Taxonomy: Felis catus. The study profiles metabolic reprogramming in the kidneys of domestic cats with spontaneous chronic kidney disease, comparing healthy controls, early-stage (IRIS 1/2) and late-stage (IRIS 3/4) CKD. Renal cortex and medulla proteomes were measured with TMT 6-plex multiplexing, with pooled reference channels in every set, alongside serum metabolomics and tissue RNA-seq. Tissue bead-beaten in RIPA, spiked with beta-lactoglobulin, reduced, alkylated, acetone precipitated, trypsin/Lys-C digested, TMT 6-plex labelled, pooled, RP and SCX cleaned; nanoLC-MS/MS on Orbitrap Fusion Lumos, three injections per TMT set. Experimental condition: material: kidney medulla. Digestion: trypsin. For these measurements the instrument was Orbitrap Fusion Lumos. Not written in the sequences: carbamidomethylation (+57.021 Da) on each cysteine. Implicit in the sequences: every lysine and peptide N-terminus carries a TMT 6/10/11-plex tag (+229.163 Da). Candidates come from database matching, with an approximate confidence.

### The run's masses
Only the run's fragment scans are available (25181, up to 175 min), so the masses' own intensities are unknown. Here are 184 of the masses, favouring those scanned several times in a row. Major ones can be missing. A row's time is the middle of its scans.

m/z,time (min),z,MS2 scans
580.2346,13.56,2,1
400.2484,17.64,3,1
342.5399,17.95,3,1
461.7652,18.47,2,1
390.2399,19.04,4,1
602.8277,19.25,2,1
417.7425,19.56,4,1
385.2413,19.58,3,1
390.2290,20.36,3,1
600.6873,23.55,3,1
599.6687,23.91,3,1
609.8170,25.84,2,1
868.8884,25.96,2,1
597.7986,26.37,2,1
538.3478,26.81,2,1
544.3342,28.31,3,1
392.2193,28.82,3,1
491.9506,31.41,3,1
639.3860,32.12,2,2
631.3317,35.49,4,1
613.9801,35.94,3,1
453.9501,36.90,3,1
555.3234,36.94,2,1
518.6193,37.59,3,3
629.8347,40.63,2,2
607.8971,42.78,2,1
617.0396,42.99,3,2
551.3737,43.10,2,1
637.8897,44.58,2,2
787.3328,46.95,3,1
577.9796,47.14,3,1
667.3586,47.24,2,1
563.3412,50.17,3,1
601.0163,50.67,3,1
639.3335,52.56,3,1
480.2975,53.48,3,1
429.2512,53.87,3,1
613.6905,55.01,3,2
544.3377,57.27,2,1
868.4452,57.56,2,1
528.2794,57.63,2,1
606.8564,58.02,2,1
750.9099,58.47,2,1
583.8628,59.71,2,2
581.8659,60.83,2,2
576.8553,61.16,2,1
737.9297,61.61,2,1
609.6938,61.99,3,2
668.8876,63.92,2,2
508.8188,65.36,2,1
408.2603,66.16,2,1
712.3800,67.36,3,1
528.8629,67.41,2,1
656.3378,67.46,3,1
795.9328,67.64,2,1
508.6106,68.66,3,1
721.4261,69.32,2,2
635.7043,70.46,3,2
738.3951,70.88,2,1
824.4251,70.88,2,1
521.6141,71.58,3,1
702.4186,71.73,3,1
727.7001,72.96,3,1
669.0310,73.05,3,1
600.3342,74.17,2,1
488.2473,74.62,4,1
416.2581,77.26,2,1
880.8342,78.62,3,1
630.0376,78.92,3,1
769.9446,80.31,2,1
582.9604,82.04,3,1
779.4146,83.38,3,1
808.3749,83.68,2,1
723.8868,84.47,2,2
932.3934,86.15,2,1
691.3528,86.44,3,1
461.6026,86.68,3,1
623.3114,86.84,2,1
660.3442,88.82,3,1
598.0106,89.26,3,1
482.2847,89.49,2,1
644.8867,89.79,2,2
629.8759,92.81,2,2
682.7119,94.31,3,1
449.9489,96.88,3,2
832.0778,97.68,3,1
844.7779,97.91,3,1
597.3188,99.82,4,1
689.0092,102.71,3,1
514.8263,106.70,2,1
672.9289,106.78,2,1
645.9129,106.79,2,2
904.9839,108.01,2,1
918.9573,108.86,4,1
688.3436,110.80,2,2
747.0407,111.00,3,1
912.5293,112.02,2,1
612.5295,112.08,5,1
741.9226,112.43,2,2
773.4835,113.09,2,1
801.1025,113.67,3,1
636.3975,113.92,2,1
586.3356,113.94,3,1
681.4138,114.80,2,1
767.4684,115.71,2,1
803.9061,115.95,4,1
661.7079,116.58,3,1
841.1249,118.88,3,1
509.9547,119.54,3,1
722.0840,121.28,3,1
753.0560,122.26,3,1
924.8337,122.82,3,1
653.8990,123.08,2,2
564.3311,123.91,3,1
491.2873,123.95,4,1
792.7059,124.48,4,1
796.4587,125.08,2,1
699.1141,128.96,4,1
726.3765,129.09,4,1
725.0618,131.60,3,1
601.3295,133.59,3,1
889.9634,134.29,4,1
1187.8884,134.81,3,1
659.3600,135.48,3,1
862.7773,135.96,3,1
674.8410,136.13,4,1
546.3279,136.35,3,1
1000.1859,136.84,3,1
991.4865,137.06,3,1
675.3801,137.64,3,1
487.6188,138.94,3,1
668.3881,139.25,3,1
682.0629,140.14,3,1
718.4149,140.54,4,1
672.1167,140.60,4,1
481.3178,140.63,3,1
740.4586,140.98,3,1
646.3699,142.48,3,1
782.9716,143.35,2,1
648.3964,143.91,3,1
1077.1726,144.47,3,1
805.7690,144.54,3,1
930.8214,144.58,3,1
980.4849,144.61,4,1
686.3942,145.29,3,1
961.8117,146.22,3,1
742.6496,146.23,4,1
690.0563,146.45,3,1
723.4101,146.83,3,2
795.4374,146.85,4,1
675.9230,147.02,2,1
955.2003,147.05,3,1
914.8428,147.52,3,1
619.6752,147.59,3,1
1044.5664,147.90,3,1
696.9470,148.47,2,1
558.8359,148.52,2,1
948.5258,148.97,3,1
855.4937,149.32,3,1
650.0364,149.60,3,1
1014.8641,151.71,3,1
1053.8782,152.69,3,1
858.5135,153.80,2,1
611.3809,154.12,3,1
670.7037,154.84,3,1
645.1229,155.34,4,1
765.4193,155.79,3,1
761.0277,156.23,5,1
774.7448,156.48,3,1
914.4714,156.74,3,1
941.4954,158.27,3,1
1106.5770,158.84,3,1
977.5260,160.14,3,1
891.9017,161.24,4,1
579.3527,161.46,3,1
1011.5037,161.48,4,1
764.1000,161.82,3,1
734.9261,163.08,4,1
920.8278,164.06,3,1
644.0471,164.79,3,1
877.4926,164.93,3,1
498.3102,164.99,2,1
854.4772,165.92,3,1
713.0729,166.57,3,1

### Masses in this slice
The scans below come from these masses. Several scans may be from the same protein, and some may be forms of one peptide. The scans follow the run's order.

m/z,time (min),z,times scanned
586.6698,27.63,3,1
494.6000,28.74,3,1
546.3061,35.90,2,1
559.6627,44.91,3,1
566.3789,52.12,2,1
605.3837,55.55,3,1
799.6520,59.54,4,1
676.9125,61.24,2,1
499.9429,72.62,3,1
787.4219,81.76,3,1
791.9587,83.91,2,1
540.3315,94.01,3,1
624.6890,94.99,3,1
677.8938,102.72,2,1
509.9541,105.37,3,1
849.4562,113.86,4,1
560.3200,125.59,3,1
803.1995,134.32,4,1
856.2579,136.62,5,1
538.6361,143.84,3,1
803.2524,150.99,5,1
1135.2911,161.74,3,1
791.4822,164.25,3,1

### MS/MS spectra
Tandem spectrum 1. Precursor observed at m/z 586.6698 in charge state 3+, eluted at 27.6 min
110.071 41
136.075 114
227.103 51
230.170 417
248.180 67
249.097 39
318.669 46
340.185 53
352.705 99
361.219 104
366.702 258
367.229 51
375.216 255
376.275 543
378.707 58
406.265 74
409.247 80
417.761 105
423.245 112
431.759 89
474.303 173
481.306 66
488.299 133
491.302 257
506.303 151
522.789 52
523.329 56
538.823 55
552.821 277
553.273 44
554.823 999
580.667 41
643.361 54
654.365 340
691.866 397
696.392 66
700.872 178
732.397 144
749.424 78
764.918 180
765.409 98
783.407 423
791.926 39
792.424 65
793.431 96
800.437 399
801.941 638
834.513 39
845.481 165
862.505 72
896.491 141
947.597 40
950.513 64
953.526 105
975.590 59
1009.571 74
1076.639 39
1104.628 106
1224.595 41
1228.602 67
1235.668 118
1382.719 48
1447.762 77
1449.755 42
Best match: HRPELIEYDK
Certainty: near certain, 99%
From: Actinin alpha 4 (ACTN4, A0ABI8AA22)
Interpreted peaks:
immonium H: 110.071
immonium Y: 136.075
PE internal: 227.103
whole tag: 230.170
PEL internal: 340.185
b4-NH3++: 366.702
b1+: 367.229
b4++: 375.216
y1+: 376.275
b5-NH3++: 423.245
b5++: 431.759
b6++: 488.299
y2+: 491.302
b2-NH3+: 506.303
b2+: 523.329
b7++: 552.821
parent-H2O+++: 580.667
y3+: 654.365
b9++: 691.866
y9++: 696.392
b4-NH3+: 732.397
b4+: 749.424
y4+: 783.407
a5+: 834.513
b5-NH3+: 845.481
b5+: 862.505
y5+: 896.491
a6+: 947.597
b6+: 975.590
y6+: 1009.571
a7+: 1076.639
b7+: 1104.628
y8+: 1235.668
b9+: 1382.719

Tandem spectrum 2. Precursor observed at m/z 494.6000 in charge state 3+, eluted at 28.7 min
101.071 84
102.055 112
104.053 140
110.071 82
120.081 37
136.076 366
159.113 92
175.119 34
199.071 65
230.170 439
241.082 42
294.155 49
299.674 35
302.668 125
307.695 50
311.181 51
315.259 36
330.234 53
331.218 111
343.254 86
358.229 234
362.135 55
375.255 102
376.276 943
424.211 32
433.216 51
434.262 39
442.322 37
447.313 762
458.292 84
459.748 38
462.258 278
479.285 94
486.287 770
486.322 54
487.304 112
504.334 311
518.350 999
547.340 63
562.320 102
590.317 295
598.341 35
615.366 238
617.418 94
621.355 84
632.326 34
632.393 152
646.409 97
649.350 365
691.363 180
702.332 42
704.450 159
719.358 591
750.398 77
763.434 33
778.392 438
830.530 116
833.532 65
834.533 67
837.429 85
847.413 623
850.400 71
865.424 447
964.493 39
Best match: TMQEMQQK
Certainty: near certain, 99%
From: Actinin alpha 4 (ACTN4, A0ABI8AA22)
Interpreted peaks:
immonium Q: 101.071
immonium E: 102.055
immonium M: 104.053
whole tag: 230.170
b1+: 331.218
y1+: 376.276
a2+: 434.262
b2+: 462.258
y2-H2O+: 486.322
y2-NH3+: 487.304
y2+: 504.334
a3+: 562.320
b3+: 590.317
y3-NH3+: 615.366
y3+: 632.393
a4+: 691.363
b4-NH3+: 702.332
b4+: 719.358
y4+: 763.434
b5+: 850.400

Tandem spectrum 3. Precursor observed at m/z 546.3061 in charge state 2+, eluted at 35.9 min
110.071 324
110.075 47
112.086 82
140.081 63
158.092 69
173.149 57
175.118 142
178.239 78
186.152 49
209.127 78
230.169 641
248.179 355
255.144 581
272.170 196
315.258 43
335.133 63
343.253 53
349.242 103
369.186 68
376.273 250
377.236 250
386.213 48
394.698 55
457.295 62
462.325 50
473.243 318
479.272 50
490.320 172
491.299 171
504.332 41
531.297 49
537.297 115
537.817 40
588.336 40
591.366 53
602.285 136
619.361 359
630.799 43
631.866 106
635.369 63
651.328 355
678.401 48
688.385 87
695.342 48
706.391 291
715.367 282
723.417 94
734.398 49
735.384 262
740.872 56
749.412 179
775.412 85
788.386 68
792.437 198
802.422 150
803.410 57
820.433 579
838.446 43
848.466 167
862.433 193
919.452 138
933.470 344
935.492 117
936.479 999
Best match: FLESNPR
Certainty: near certain, 99%
From: Cystathionine gamma-lyase (CTH, A0ABI7Y2U1)
Interpreted peaks:
immonium R-NH3: 112.086
y1-NH3+: 158.092
y1+: 175.118
whole tag: 230.169
y2-NH3+: 255.144
y2+: 272.170
a1+: 349.242
y3-NH3+: 369.186
b1+: 377.236
y3+: 386.213
a2+: 462.325
y4+: 473.243
b2+: 490.320
parent-H2O++: 537.297
a3+: 591.366
y5+: 602.285
b3+: 619.361
a4+: 678.401
b4-H2O+: 688.385
b4+: 706.391
y6+: 715.367
a5+: 792.437
b5-H2O+: 802.422
b5-NH3+: 803.410
b5+: 820.433

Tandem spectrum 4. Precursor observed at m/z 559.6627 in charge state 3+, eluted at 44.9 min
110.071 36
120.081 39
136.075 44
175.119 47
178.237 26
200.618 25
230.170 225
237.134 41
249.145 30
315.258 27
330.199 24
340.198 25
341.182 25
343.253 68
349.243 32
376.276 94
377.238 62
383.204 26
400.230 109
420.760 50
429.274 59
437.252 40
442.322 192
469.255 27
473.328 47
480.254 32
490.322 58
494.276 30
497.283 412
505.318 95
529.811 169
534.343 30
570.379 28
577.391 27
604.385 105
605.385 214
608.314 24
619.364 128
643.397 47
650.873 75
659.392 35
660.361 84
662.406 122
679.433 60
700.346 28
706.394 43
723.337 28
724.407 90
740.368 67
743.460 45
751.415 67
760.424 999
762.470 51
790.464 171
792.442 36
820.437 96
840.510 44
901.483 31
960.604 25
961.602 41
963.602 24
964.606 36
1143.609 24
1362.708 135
Against scan 3, this peptide measures about 585.37 Da heavier. Recurring here: that scan's b1+, b2+, b3+, b4+ and b5+.
Best match: FLESNPRVEK
Certainty: near certain, 99%
From: Cystathionine gamma-lyase (CTH, A0ABI7Y2U1)
Interpreted peaks:
immonium F: 120.081
whole tag: 230.170
a1+: 349.243
y1+: 376.276
b1+: 377.238
y5-NH3++: 420.760
y5++: 429.274
b2+: 490.322
y2+: 505.318
y7++: 529.811
y3+: 604.385
b3+: 619.364
y9++: 650.873
b4+: 706.394
y4-NH3+: 743.460
a5+: 792.442
b5+: 820.437
y5-NH3+: 840.510

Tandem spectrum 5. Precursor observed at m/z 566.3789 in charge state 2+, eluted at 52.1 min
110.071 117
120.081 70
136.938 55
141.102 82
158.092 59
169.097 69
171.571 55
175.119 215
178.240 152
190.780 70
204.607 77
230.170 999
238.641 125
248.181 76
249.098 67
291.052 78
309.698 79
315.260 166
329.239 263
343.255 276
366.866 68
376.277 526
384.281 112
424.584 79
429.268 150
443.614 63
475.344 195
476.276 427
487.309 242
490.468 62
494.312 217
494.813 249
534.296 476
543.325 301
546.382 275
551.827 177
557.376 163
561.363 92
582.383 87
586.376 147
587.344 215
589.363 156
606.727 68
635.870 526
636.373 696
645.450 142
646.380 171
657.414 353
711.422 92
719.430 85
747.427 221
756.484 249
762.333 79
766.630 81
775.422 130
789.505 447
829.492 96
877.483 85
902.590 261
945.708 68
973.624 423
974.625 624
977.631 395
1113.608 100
Best match: LGSVAVK
Certainty: near certain, 98%
From: Periplakin (PPL, A0ABI7WGU8)
Interpreted peaks:
whole tag: 230.170
a1+: 315.260
b1+: 343.255
y1+: 376.277
y2+: 475.344
b3+: 487.309
y3+: 546.382
parent-H2O++: 557.376
b4+: 586.376
y4+: 645.450
b5+: 657.414
b6+: 756.484
y6+: 789.505

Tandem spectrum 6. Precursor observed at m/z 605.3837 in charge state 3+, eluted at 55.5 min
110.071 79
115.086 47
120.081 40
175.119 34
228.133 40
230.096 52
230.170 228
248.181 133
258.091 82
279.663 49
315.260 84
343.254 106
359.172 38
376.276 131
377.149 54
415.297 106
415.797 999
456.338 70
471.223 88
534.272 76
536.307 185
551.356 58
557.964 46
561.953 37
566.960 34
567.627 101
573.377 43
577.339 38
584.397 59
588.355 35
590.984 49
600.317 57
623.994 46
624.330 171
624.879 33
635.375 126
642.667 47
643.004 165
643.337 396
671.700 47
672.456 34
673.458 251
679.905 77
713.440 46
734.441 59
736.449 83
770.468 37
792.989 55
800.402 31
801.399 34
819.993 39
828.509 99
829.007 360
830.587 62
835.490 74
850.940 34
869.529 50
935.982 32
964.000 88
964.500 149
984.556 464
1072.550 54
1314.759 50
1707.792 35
Best match: ILQEGVDPKK
Certainty: near certain, 99%
From: enoyl-CoA hydratase (HADHA, A0ABI7XMS2)
Interpreted peaks:
whole tag: 230.170
a1+: 315.260
b1+: 343.254
y1+: 376.276
y3++: 415.797
b2+: 456.338
y6++: 551.356
b3+: 584.397
y8++: 679.905
b4+: 713.440
y9++: 736.449
b5+: 770.468
y3+: 830.587
b6+: 869.529
b7+: 984.556

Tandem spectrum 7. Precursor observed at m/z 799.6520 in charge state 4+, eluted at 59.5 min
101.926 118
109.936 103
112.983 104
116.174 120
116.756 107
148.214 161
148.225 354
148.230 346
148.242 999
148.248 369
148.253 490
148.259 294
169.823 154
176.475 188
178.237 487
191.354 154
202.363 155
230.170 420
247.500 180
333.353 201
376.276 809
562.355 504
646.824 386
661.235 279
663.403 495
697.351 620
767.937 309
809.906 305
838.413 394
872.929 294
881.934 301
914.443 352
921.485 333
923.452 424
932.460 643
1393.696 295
Best match: QQPEVGASHETPQGSTPGSAVEETWK
Certainty: very likely, 90%
From: Periplakin (PPL, A0ABI7WGU8)
Interpreted peaks:
whole tag: 230.170
y1+: 376.276
y2+: 562.355
b10++: 646.824
y3+: 663.403
b11++: 697.351
b13++: 809.906
b14++: 838.413
b15-H2O++: 872.929
b15++: 881.934
y5+: 921.485
b16-H2O++: 923.452
b16++: 932.460
b11+: 1393.696

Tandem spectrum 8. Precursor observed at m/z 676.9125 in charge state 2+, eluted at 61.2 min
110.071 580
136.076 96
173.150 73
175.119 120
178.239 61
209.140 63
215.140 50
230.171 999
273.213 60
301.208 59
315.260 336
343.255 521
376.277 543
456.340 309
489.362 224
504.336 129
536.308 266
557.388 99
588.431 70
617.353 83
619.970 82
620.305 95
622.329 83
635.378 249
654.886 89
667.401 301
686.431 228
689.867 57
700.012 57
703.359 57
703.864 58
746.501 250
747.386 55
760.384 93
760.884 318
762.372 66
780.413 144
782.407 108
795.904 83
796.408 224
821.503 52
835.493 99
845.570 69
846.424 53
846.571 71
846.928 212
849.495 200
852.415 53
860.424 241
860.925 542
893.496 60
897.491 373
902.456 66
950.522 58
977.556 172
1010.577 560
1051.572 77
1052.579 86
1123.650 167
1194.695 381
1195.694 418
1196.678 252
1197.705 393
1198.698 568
Best match: IITEYQK
Certainty: very likely, 95%
From: AFP-like domain-containing protein (NANS, A0ABI7WSV0)
Interpreted peaks:
immonium Y: 136.076
whole tag: 230.171
a1+: 315.260
b1+: 343.255
y1+: 376.277
b2+: 456.340
y2+: 504.336
b3+: 557.388
y3+: 667.401
b4+: 686.431
a5+: 821.503
b5+: 849.495
y5+: 897.491
b6+: 977.556
y6+: 1010.577

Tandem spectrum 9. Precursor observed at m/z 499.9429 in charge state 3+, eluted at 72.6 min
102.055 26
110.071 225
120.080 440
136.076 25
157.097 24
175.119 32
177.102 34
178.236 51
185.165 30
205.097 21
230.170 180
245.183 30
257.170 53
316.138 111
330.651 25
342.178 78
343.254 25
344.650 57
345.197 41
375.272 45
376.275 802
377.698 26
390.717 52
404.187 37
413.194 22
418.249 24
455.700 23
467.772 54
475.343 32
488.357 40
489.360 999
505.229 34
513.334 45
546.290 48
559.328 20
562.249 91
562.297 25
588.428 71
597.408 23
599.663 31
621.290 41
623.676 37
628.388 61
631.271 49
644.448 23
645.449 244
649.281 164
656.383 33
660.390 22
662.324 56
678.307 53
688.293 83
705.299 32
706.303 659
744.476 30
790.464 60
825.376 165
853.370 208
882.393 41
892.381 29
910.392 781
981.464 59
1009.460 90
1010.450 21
Best match: DCGSGFGVIK
Certainty: near certain, 99%
From: NPC intracellular cholesterol transporter 2 (NPC2, M3X1L5)
Interpreted peaks:
immonium F: 120.080
GV internal: 157.097
GF-CO internal: 177.102
GF internal: 205.097
whole tag: 230.170
y2++: 245.183
b1+: 345.197
y1+: 376.275
y2+: 489.360
b2+: 505.229
b3+: 562.249
y3+: 588.428
a4+: 621.290
b4-H2O+: 631.271
y4+: 645.449
b4+: 649.281
a5+: 678.307
b5-H2O+: 688.293
b5+: 706.303
a6+: 825.376
b6+: 853.370
a7+: 882.393
b7-H2O+: 892.381
b7+: 910.392
a8+: 981.464
b8+: 1009.460

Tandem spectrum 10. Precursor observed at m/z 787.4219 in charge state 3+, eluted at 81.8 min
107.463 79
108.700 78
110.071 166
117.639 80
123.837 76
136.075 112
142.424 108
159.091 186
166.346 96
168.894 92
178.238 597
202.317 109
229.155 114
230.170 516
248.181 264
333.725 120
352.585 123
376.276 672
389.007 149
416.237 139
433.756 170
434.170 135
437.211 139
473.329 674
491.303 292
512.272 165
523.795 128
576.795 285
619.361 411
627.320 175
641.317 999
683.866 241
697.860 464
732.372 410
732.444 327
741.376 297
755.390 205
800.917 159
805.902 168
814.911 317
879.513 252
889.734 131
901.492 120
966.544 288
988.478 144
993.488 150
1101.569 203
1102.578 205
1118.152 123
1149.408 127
Best match: LREEHEEELSFLQDK
Certainty: near certain, 99%
From: Periplakin (PPL, A0ABI7WGU8)
Interpreted peaks:
immonium H: 110.071
whole tag: 230.170
y1+: 376.276
y2+: 491.303
b6++: 512.272
b7++: 576.795
y3+: 619.361
b8++: 641.317
b9++: 697.860
b10-H2O++: 732.372
y4+: 732.444
b10++: 741.376
b11-H2O++: 805.902
b11++: 814.911
y5+: 879.513
y6+: 966.544

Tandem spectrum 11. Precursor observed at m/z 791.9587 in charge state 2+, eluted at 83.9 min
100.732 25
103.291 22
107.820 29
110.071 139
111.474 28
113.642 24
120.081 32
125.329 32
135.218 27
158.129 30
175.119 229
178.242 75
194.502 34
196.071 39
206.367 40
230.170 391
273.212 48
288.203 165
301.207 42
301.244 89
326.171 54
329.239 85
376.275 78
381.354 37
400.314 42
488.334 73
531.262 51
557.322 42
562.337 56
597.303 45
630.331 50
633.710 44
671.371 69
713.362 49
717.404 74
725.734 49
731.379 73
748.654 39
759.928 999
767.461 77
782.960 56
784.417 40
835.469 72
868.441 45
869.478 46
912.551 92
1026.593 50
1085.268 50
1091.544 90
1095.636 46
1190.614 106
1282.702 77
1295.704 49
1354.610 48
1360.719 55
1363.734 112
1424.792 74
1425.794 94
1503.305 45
Best match: AQQNPTLLAELR
Certainty: near certain, 99%
From: ZZ-type domain-containing protein (DTNA, A0ABI7XIL1)
Interpreted peaks:
y1+: 175.119
whole tag: 230.170
a1+: 273.212
y2+: 288.203
b1+: 301.207
b3+: 557.322
b4+: 671.371
parent-H2O++: 782.960
b6+: 869.478
y8+: 912.551
y9+: 1026.593
b8+: 1095.636
y11+: 1282.702
b10+: 1295.704

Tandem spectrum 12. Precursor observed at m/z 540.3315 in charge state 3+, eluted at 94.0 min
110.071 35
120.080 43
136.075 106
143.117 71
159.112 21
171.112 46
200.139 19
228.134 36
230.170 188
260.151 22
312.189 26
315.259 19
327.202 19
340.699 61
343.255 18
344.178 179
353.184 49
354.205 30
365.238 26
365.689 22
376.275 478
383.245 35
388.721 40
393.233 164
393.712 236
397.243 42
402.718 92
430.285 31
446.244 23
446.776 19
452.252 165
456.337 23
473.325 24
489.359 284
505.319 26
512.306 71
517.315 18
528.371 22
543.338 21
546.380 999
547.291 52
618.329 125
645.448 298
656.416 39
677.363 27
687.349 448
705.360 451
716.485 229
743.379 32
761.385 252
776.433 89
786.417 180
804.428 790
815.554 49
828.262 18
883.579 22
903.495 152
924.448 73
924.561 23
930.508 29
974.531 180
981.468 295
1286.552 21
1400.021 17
Best match: DTTASVVAVGLK
Certainty: near certain, 99%
From: enoyl-CoA hydratase (HADHA, A0ABI7XMS2)
Interpreted peaks:
VA-CO internal: 143.117
VA internal: 171.112
AVG internal: 228.134
whole tag: 230.170
VAVG internal: 327.202
y1+: 376.275
b2+: 446.244
y2+: 489.359
y3-H2O+: 528.371
y3+: 546.380
b3+: 547.291
b4+: 618.329
y4+: 645.448
a5+: 677.363
b5-H2O+: 687.349
b5+: 705.360
y5+: 716.485
a6+: 776.433
b6-H2O+: 786.417
b6+: 804.428
y6+: 815.554
b7+: 903.495
b8+: 974.531

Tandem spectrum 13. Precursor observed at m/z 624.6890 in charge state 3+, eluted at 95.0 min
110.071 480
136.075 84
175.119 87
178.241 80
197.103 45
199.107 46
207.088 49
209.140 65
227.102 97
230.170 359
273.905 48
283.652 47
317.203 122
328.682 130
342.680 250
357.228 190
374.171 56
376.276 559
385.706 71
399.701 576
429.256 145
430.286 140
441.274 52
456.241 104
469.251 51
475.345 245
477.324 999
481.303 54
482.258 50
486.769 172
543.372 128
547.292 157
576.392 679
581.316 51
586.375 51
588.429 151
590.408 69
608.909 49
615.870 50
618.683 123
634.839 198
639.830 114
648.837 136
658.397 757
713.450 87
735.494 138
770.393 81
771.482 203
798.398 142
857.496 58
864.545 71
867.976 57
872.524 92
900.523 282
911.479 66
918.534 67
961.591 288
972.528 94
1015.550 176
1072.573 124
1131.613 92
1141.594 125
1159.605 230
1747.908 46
Best match: SLLDLEN[+0.9840]GSHVTK
Certainty: near certain, 99%
From: Periplakin (PPL, A0ABI7WGU8)
Interpreted peaks:
immonium H: 110.071
whole tag: 230.170
b1+: 317.203
y4++: 357.228
y1+: 376.276
y6++: 429.256
b2+: 430.286
y2+: 477.324
y7++: 486.769
b3+: 543.372
y3+: 576.392
parent-H2O+++: 618.683
b10-H2O++: 639.830
b10++: 648.837
b4+: 658.397
y4+: 713.450
b5+: 771.482
a6+: 872.524
b6+: 900.523
y7+: 972.528
b7+: 1015.550
b8+: 1072.573
a9+: 1131.613
b9-H2O+: 1141.594
b9+: 1159.605

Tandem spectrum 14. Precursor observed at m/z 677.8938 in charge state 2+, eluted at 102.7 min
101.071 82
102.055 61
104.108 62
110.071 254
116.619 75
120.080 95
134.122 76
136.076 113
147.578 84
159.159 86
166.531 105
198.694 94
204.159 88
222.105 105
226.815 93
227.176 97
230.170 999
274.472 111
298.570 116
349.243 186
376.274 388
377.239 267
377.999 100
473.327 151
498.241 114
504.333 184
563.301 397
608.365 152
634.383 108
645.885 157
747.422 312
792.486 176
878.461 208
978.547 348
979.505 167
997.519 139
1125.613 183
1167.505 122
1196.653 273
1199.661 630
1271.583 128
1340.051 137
Best match: FGELAMTK
Certainty: near certain, 98%
From: enoyl-CoA hydratase (HADHA, A0ABI7XMS2)
Interpreted peaks:
immonium E: 102.055
immonium F: 120.080
whole tag: 230.170
a1+: 349.243
y1+: 376.274
b1+: 377.239
b3+: 563.301
y3+: 608.365
b5+: 747.422
y5+: 792.486
b6+: 878.461
y7+: 978.547
b7+: 979.505

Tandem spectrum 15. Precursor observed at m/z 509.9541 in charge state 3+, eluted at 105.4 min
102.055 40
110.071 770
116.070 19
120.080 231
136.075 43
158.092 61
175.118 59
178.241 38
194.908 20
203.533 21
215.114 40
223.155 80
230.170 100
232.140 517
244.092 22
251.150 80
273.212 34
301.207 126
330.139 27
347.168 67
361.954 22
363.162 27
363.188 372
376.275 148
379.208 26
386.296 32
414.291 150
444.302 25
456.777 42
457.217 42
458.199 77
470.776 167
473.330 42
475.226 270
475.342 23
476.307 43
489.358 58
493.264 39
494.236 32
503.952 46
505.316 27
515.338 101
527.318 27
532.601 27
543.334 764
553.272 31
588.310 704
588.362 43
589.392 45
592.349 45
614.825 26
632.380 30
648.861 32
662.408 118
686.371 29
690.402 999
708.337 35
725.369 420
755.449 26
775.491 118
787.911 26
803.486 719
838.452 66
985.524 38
Best match: ALEFLHLQDGR
Certainty: near certain, 99%
From: Phosphatidylinositol-glycan-specific phospholipase D (GPLD1, A0ABI7ZE68)
Interpreted peaks:
immonium E: 102.055
immonium H: 110.071
immonium F: 120.080
y1-NH3+: 158.092
y1+: 175.118
y2-NH3+: 215.114
LH-CO internal: 223.155
whole tag: 230.170
y2+: 232.140
QD internal: 244.092
LH internal: 251.150
a1+: 273.212
b1+: 301.207
y3-NH3+: 330.139
y3+: 347.168
y6++: 363.188
HLQ internal: 379.208
a2+: 386.296
b2+: 414.291
y4-H2O+: 457.217
y4-NH3+: 458.199
b6++: 470.776
y4+: 475.226
y8++: 493.264
HLQD internal: 494.236
parent-H2O+++: 503.952
a3+: 515.338
b7++: 527.318
b3+: 543.334
y5+: 588.310
b9++: 648.861
a4+: 662.408
b4+: 690.402
y6-NH3+: 708.337
y6+: 725.369
a5+: 775.491
b5+: 803.486
y7+: 838.452
y8+: 985.524

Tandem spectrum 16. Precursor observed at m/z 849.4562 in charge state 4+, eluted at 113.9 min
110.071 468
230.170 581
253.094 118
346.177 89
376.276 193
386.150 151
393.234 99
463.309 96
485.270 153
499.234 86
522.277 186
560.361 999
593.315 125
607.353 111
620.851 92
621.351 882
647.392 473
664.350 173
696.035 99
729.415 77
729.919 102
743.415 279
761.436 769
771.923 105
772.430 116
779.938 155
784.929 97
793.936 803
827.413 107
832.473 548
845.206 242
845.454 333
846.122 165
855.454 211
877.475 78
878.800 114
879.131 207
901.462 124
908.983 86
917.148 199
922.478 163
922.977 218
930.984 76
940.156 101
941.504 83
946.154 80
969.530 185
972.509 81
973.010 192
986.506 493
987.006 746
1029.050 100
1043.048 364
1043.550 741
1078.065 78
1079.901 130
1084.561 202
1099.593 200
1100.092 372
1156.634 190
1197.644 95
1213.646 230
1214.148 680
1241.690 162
Best match: YEAAYGKPFTPCQLLIDHANSPSK
Certainty: near certain, 99%
From: enoyl-CoA hydratase (HADHA, A0ABI7XMS2)
Interpreted peaks:
immonium H: 110.071
whole tag: 230.170
DH internal: 253.094
PFT internal: 346.177
y1+: 376.276
PCQ internal: 386.150
b1+: 393.234
y2+: 463.309
y7++: 485.270
PCQL internal: 499.234
b2+: 522.277
y3+: 560.361
b3+: 593.315
b7++: 621.351
y4+: 647.392
b4+: 664.350
b9++: 743.415
y5+: 761.436
b10-H2O++: 784.929
b10++: 793.936
b5+: 827.413
y6+: 832.473
parent-NH3++++: 845.206
parent-NH3++++ isotope: 845.454
b19+++: 878.800
b19+++ isotope: 879.131
b12++: 922.478
b12++ isotope: 922.977
y7+: 969.530
b13++: 986.506
b13++ isotope: 987.006
b14++: 1043.048
b14++ isotope: 1043.550
y8+: 1084.561
b15++: 1099.593
b15++ isotope: 1100.092
y9+: 1197.644
b17++: 1213.646
b7+: 1241.690

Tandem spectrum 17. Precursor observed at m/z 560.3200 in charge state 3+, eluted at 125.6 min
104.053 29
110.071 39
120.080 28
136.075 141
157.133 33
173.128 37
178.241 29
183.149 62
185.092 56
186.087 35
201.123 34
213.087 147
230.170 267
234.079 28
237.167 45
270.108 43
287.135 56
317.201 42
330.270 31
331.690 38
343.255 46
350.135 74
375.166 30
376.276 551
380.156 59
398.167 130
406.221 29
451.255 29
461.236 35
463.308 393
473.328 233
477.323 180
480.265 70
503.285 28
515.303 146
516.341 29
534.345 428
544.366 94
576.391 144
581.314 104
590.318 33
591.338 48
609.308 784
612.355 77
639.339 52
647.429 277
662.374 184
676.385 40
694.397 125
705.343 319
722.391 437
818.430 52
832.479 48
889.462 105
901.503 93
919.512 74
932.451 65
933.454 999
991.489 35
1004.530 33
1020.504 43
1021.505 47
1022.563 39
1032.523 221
Best match: ICSDLDVLASK
Certainty: near certain, 99%
From: Propionyl-CoA carboxylase beta chain, mitochondrial (PCCB, A0ABI7ZI80)
Interpreted peaks:
whole tag: 230.170
b1+: 343.255
y1+: 376.276
y2+: 463.308
b2+: 503.285
y3+: 534.345
b3+: 590.318
y4+: 647.429
b4+: 705.343
b5+: 818.430
b6+: 933.454
a7+: 1004.530
b7+: 1032.523
Probable co-eluting peptide: GLDPYNMLAPK [z=3] - y2+ 473.328, b3+ 515.303, y3+ 544.366, b4+ 612.355, b6+ 889.462, b7+ 1020.504

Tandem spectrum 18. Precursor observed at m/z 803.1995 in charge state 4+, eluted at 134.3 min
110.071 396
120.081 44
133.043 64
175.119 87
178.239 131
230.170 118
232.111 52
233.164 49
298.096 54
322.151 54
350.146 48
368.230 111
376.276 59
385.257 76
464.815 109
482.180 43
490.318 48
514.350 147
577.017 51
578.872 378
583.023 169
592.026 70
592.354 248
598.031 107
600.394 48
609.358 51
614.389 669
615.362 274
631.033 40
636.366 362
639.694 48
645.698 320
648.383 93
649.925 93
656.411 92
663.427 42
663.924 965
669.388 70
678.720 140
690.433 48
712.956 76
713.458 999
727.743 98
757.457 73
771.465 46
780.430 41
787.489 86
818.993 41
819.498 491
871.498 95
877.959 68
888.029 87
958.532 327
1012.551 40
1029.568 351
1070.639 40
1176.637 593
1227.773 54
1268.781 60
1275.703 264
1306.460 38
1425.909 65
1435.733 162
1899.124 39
Best match: VLKEVEAVVPDHCVFASNTSALPIR
Certainty: near certain, 99%
From: enoyl-CoA hydratase (HADHA, A0ABI7XMS2)
Interpreted peaks:
immonium H: 110.071
immonium F: 120.081
immonium C(cam): 133.043
y1+: 175.119
whole tag: 230.170
HC internal: 298.096
PDH internal: 350.146
y3-NH3+: 368.230
y3+: 385.257
b4++: 464.815
b5++: 514.350
b6++: 578.872
b12+++: 592.354
LKE internal: 600.394
b7++: 614.389
b13+++: 645.698
y6+: 656.411
b8++: 663.924
b14+++: 678.720
b9++: 713.458
b15+++: 727.743
y7+: 757.457
b17+++: 780.430
b11++: 819.498
y8+: 871.498
b12++: 888.029
y9+: 958.532
b24+++: 1012.551
y10+: 1029.568
y11+: 1176.637
b7+: 1227.773
y12+: 1275.703
b9+: 1425.909
y13+: 1435.733

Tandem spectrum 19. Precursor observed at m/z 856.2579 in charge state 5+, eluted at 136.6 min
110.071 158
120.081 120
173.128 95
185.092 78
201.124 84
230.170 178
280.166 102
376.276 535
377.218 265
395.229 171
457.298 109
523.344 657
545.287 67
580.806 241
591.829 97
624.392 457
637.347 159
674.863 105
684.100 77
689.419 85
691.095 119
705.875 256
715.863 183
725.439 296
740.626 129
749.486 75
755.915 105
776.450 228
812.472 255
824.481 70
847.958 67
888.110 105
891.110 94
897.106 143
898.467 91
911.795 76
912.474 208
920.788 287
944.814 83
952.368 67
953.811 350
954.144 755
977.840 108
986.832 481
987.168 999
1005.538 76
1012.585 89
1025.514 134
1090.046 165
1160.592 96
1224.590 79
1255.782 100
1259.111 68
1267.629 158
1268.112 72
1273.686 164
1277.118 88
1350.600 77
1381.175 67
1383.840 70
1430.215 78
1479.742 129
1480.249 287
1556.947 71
Best match: FQHFATQAIHVGQEPEQWTSHAVVPPISLSTTFK
Certainty: near certain, 99%
From: Cystathionine gamma-lyase (CTH, A0ABI7Y2U1)
Interpreted peaks:
immonium H: 110.071
immonium F: 120.081
IS-CO internal: 173.128
IS internal: 201.124
whole tag: 230.170
y1+: 376.276
PPIS internal: 395.229
y2+: 523.344
b7++: 545.287
b8++: 580.806
y3+: 624.392
b9++: 637.347
b10++: 705.875
y4+: 725.439
y5+: 812.472
b13++: 847.958
b21+++: 897.106
b14++: 912.474
b22+++: 920.788
b23+++: 953.811
b23+++ isotope: 954.144
b24+++: 986.832
b24+++ isotope: 987.168
y7+: 1012.585
b16++: 1025.514
b19-NH3++: 1224.590
b20-H2O++: 1267.629
b20-NH3++: 1268.112
b9+: 1273.686
b23++: 1430.215
b24++: 1479.742
b24++ isotope: 1480.249

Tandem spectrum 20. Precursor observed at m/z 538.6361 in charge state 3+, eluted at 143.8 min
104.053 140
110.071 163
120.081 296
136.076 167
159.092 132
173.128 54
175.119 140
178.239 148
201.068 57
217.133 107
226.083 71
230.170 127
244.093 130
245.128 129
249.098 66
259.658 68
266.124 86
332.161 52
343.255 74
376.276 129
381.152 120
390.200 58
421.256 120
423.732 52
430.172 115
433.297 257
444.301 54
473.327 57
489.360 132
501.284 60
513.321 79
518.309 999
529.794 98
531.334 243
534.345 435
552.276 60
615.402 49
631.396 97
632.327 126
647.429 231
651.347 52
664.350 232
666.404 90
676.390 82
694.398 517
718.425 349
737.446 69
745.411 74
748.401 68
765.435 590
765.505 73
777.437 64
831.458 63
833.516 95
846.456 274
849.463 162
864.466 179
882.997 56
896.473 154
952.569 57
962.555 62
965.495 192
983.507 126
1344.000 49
Best match: LTSYAMSIPFVR
Certainty: near certain, 99%
From: enoyl-CoA hydratase (HADHA, A0ABI7XMS2)
Interpreted peaks:
immonium M: 104.053
immonium F: 120.081
immonium Y: 136.076
y1+: 175.119
PF-CO internal: 217.133
whole tag: 230.170
PF internal: 245.128
y4++: 259.658
b1+: 343.255
y3+: 421.256
b2+: 444.301
y4-NH3+: 501.284
b3-H2O+: 513.321
y4+: 518.309
b3+: 531.334
y5+: 631.396
a4+: 666.404
b4-H2O+: 676.390
b4+: 694.398
y6+: 718.425
b5+: 765.435
y7-H2O+: 831.458
y7+: 849.463
b6+: 896.473
b7-H2O+: 965.495
b7+: 983.507

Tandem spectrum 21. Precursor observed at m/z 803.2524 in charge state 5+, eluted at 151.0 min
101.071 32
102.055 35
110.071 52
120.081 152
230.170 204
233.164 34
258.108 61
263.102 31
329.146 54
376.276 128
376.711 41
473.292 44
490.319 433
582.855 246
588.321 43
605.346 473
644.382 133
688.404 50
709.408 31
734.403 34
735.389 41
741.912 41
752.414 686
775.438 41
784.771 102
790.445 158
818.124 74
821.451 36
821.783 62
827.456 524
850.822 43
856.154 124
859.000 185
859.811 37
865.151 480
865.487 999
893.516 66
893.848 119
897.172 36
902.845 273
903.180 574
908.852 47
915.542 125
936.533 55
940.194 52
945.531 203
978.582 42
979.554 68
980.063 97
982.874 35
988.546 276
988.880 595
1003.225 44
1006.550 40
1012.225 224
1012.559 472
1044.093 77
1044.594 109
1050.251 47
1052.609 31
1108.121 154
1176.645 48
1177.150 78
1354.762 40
Best match: SIVDYKPNLDLLEQQHQLIQEALIFDNK
Certainty: near certain, 99%
From: Actinin alpha 4 (ACTN4, A0ABI8AA22)
Interpreted peaks:
immonium Q: 101.071
immonium E: 102.055
immonium H: 110.071
immonium F: 120.081
whole tag: 230.170
EQ internal: 258.108
FD internal: 263.102
QEA internal: 329.146
y1+: 376.276
y4++: 376.711
y2-NH3+: 473.292
y2+: 490.319
b6++: 582.855
y3-NH3+: 588.321
y3+: 605.346
b4+: 644.382
b8++: 688.404
y4-H2O+: 734.403
y4-NH3+: 735.389
y4+: 752.414
b16+++: 784.771
b17+++: 827.456
b11++: 859.000
b18+++: 865.151
b18+++ isotope: 865.487
b19+++: 902.845
b19+++ isotope: 903.180
b12++: 915.542
b20+++: 945.531
y6+: 978.582
b13++: 980.063
b21+++: 988.546
b21+++ isotope: 988.880
b22+++: 1012.225
b22+++ isotope: 1012.559
b14++: 1044.093
b14++ isotope: 1044.594
b15++: 1108.121
b16++: 1176.645
b16++ isotope: 1177.150

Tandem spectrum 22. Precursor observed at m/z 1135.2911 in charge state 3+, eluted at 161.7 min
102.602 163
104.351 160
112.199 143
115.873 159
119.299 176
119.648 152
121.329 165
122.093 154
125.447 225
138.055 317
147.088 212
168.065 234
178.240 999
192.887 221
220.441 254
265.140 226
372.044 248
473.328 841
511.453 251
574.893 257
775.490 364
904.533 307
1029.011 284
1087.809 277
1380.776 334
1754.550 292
Best match: LFTLAESLGGYESLAELPAIMTHASVPK
Certainty: toss-up, 60%
From: Cystathionine gamma-lyase (CTH, A0ABI7Y2U1), if the peptide is right
Interpreted peaks:
y2+: 473.328
b5+: 775.490
b6+: 904.533
y11+: 1380.776

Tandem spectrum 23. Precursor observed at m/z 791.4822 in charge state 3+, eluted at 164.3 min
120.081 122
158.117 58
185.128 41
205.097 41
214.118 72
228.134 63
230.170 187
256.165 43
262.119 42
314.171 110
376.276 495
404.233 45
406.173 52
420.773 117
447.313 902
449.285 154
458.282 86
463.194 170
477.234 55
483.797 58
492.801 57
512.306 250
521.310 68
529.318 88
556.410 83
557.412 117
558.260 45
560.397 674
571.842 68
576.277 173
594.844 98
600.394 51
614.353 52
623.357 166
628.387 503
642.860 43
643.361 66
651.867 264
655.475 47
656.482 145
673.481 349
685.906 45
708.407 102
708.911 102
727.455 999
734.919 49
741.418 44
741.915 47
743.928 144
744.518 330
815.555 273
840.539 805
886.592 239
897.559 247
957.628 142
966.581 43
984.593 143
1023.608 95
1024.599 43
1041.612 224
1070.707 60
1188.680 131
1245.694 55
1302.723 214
Best match: LDAVVIGSGFGGLAAAAILAK
Certainty: near certain, 99%
From: All-trans-retinol 13,14-reductase (RETSAT, A0ABI7W0M5)
Interpreted peaks:
immonium F: 120.081
LA internal: 185.128
GF internal: 205.097
AAA internal: 214.118
GGL internal: 228.134
whole tag: 230.170
LAA internal: 256.165
GFG internal: 262.119
y1+: 376.276
y2+: 447.313
b2+: 458.282
b3+: 529.318
y3+: 560.397
a4+: 600.394
b4+: 628.387
y4+: 673.481
b5+: 727.455
y5+: 744.518
y6+: 815.555
b6+: 840.539
y7+: 886.592
b7+: 897.559
y8+: 957.628
b8-H2O+: 966.581
b8+: 984.593
b9-H2O+: 1023.608
b9+: 1041.612
y9+: 1070.707
b10+: 1188.680
b11+: 1245.694
b12+: 1302.723

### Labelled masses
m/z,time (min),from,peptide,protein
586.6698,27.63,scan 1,HRPELIEYDK,ACTN4
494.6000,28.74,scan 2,TMQEMQQK,ACTN4
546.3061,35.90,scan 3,FLESNPR,CTH
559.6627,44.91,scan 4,FLESNPRVEK,CTH
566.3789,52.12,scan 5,LGSVAVK,PPL
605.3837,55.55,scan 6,ILQEGVDPKK,HADHA
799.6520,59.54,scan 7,QQPEVGASHETPQGSTPGSAVEETWK,PPL
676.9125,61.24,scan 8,IITEYQK,NANS
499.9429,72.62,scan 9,DCGSGFGVIK,NPC2
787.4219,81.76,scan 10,LREEHEEELSFLQDK,PPL
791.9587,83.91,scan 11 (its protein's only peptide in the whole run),AQQNPTLLAELR,DTNA (rests on one peptide)
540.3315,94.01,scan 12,DTTASVVAVGLK,HADHA
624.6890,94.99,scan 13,SLLDLEN[+0.9840]GSHVTK,PPL
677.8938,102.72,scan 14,FGELAMTK,HADHA
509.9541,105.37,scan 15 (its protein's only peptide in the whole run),ALEFLHLQDGR,GPLD1 (rests on one peptide)
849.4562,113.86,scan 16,YEAAYGKPFTPCQLLIDHANSPSK,HADHA
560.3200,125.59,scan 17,ICSDLDVLASK,PCCB
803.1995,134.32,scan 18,VLKEVEAVVPDHCVFASNTSALPIR,HADHA
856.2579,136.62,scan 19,FQHFATQAIHVGQEPEQWTSHAVVPPISLSTTFK,CTH
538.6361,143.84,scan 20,LTSYAMSIPFVR,HADHA
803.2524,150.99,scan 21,SIVDYKPNLDLLEQQHQLIQEALIFDNK,ACTN4
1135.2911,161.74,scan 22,LFTLAESLGGYESLAELPAIMTHASVPK (uncertain),"CTH, if the peptide is right"
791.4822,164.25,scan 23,LDAVVIGSGFGGLAAAAILAK,RETSAT

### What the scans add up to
- Scans 1, 2 and 21: 3 peptides of Actinin alpha 4 (ACTN4, A0ABI8AA22). These scans cover residues 318-327, 437-444 and 809-836 of its 1078 residues.
- Scans 3, 4 and 19: 3 peptides of Cystathionine gamma-lyase (CTH, A0ABI7Y2U1). These scans cover residues 15-48 and 279-288 of its 405 residues. Scan 22 may belong here too.
- Scans 5, 7, 10 and 13: 4 peptides of Periplakin (PPL, A0ABI7WGU8). These scans cover residues 809-821, 866-891, 1080-1094 and 1637-1643 of its 1753 residues.
- Scans 6, 12, 14, 16, 18 and 20: 6 peptides of enoyl-CoA hydratase (HADHA, A0ABI7XMS2). These scans cover residues 268-279, 327-334, 458-482, 520-531, 561-570 and 764-787 of its 791 residues.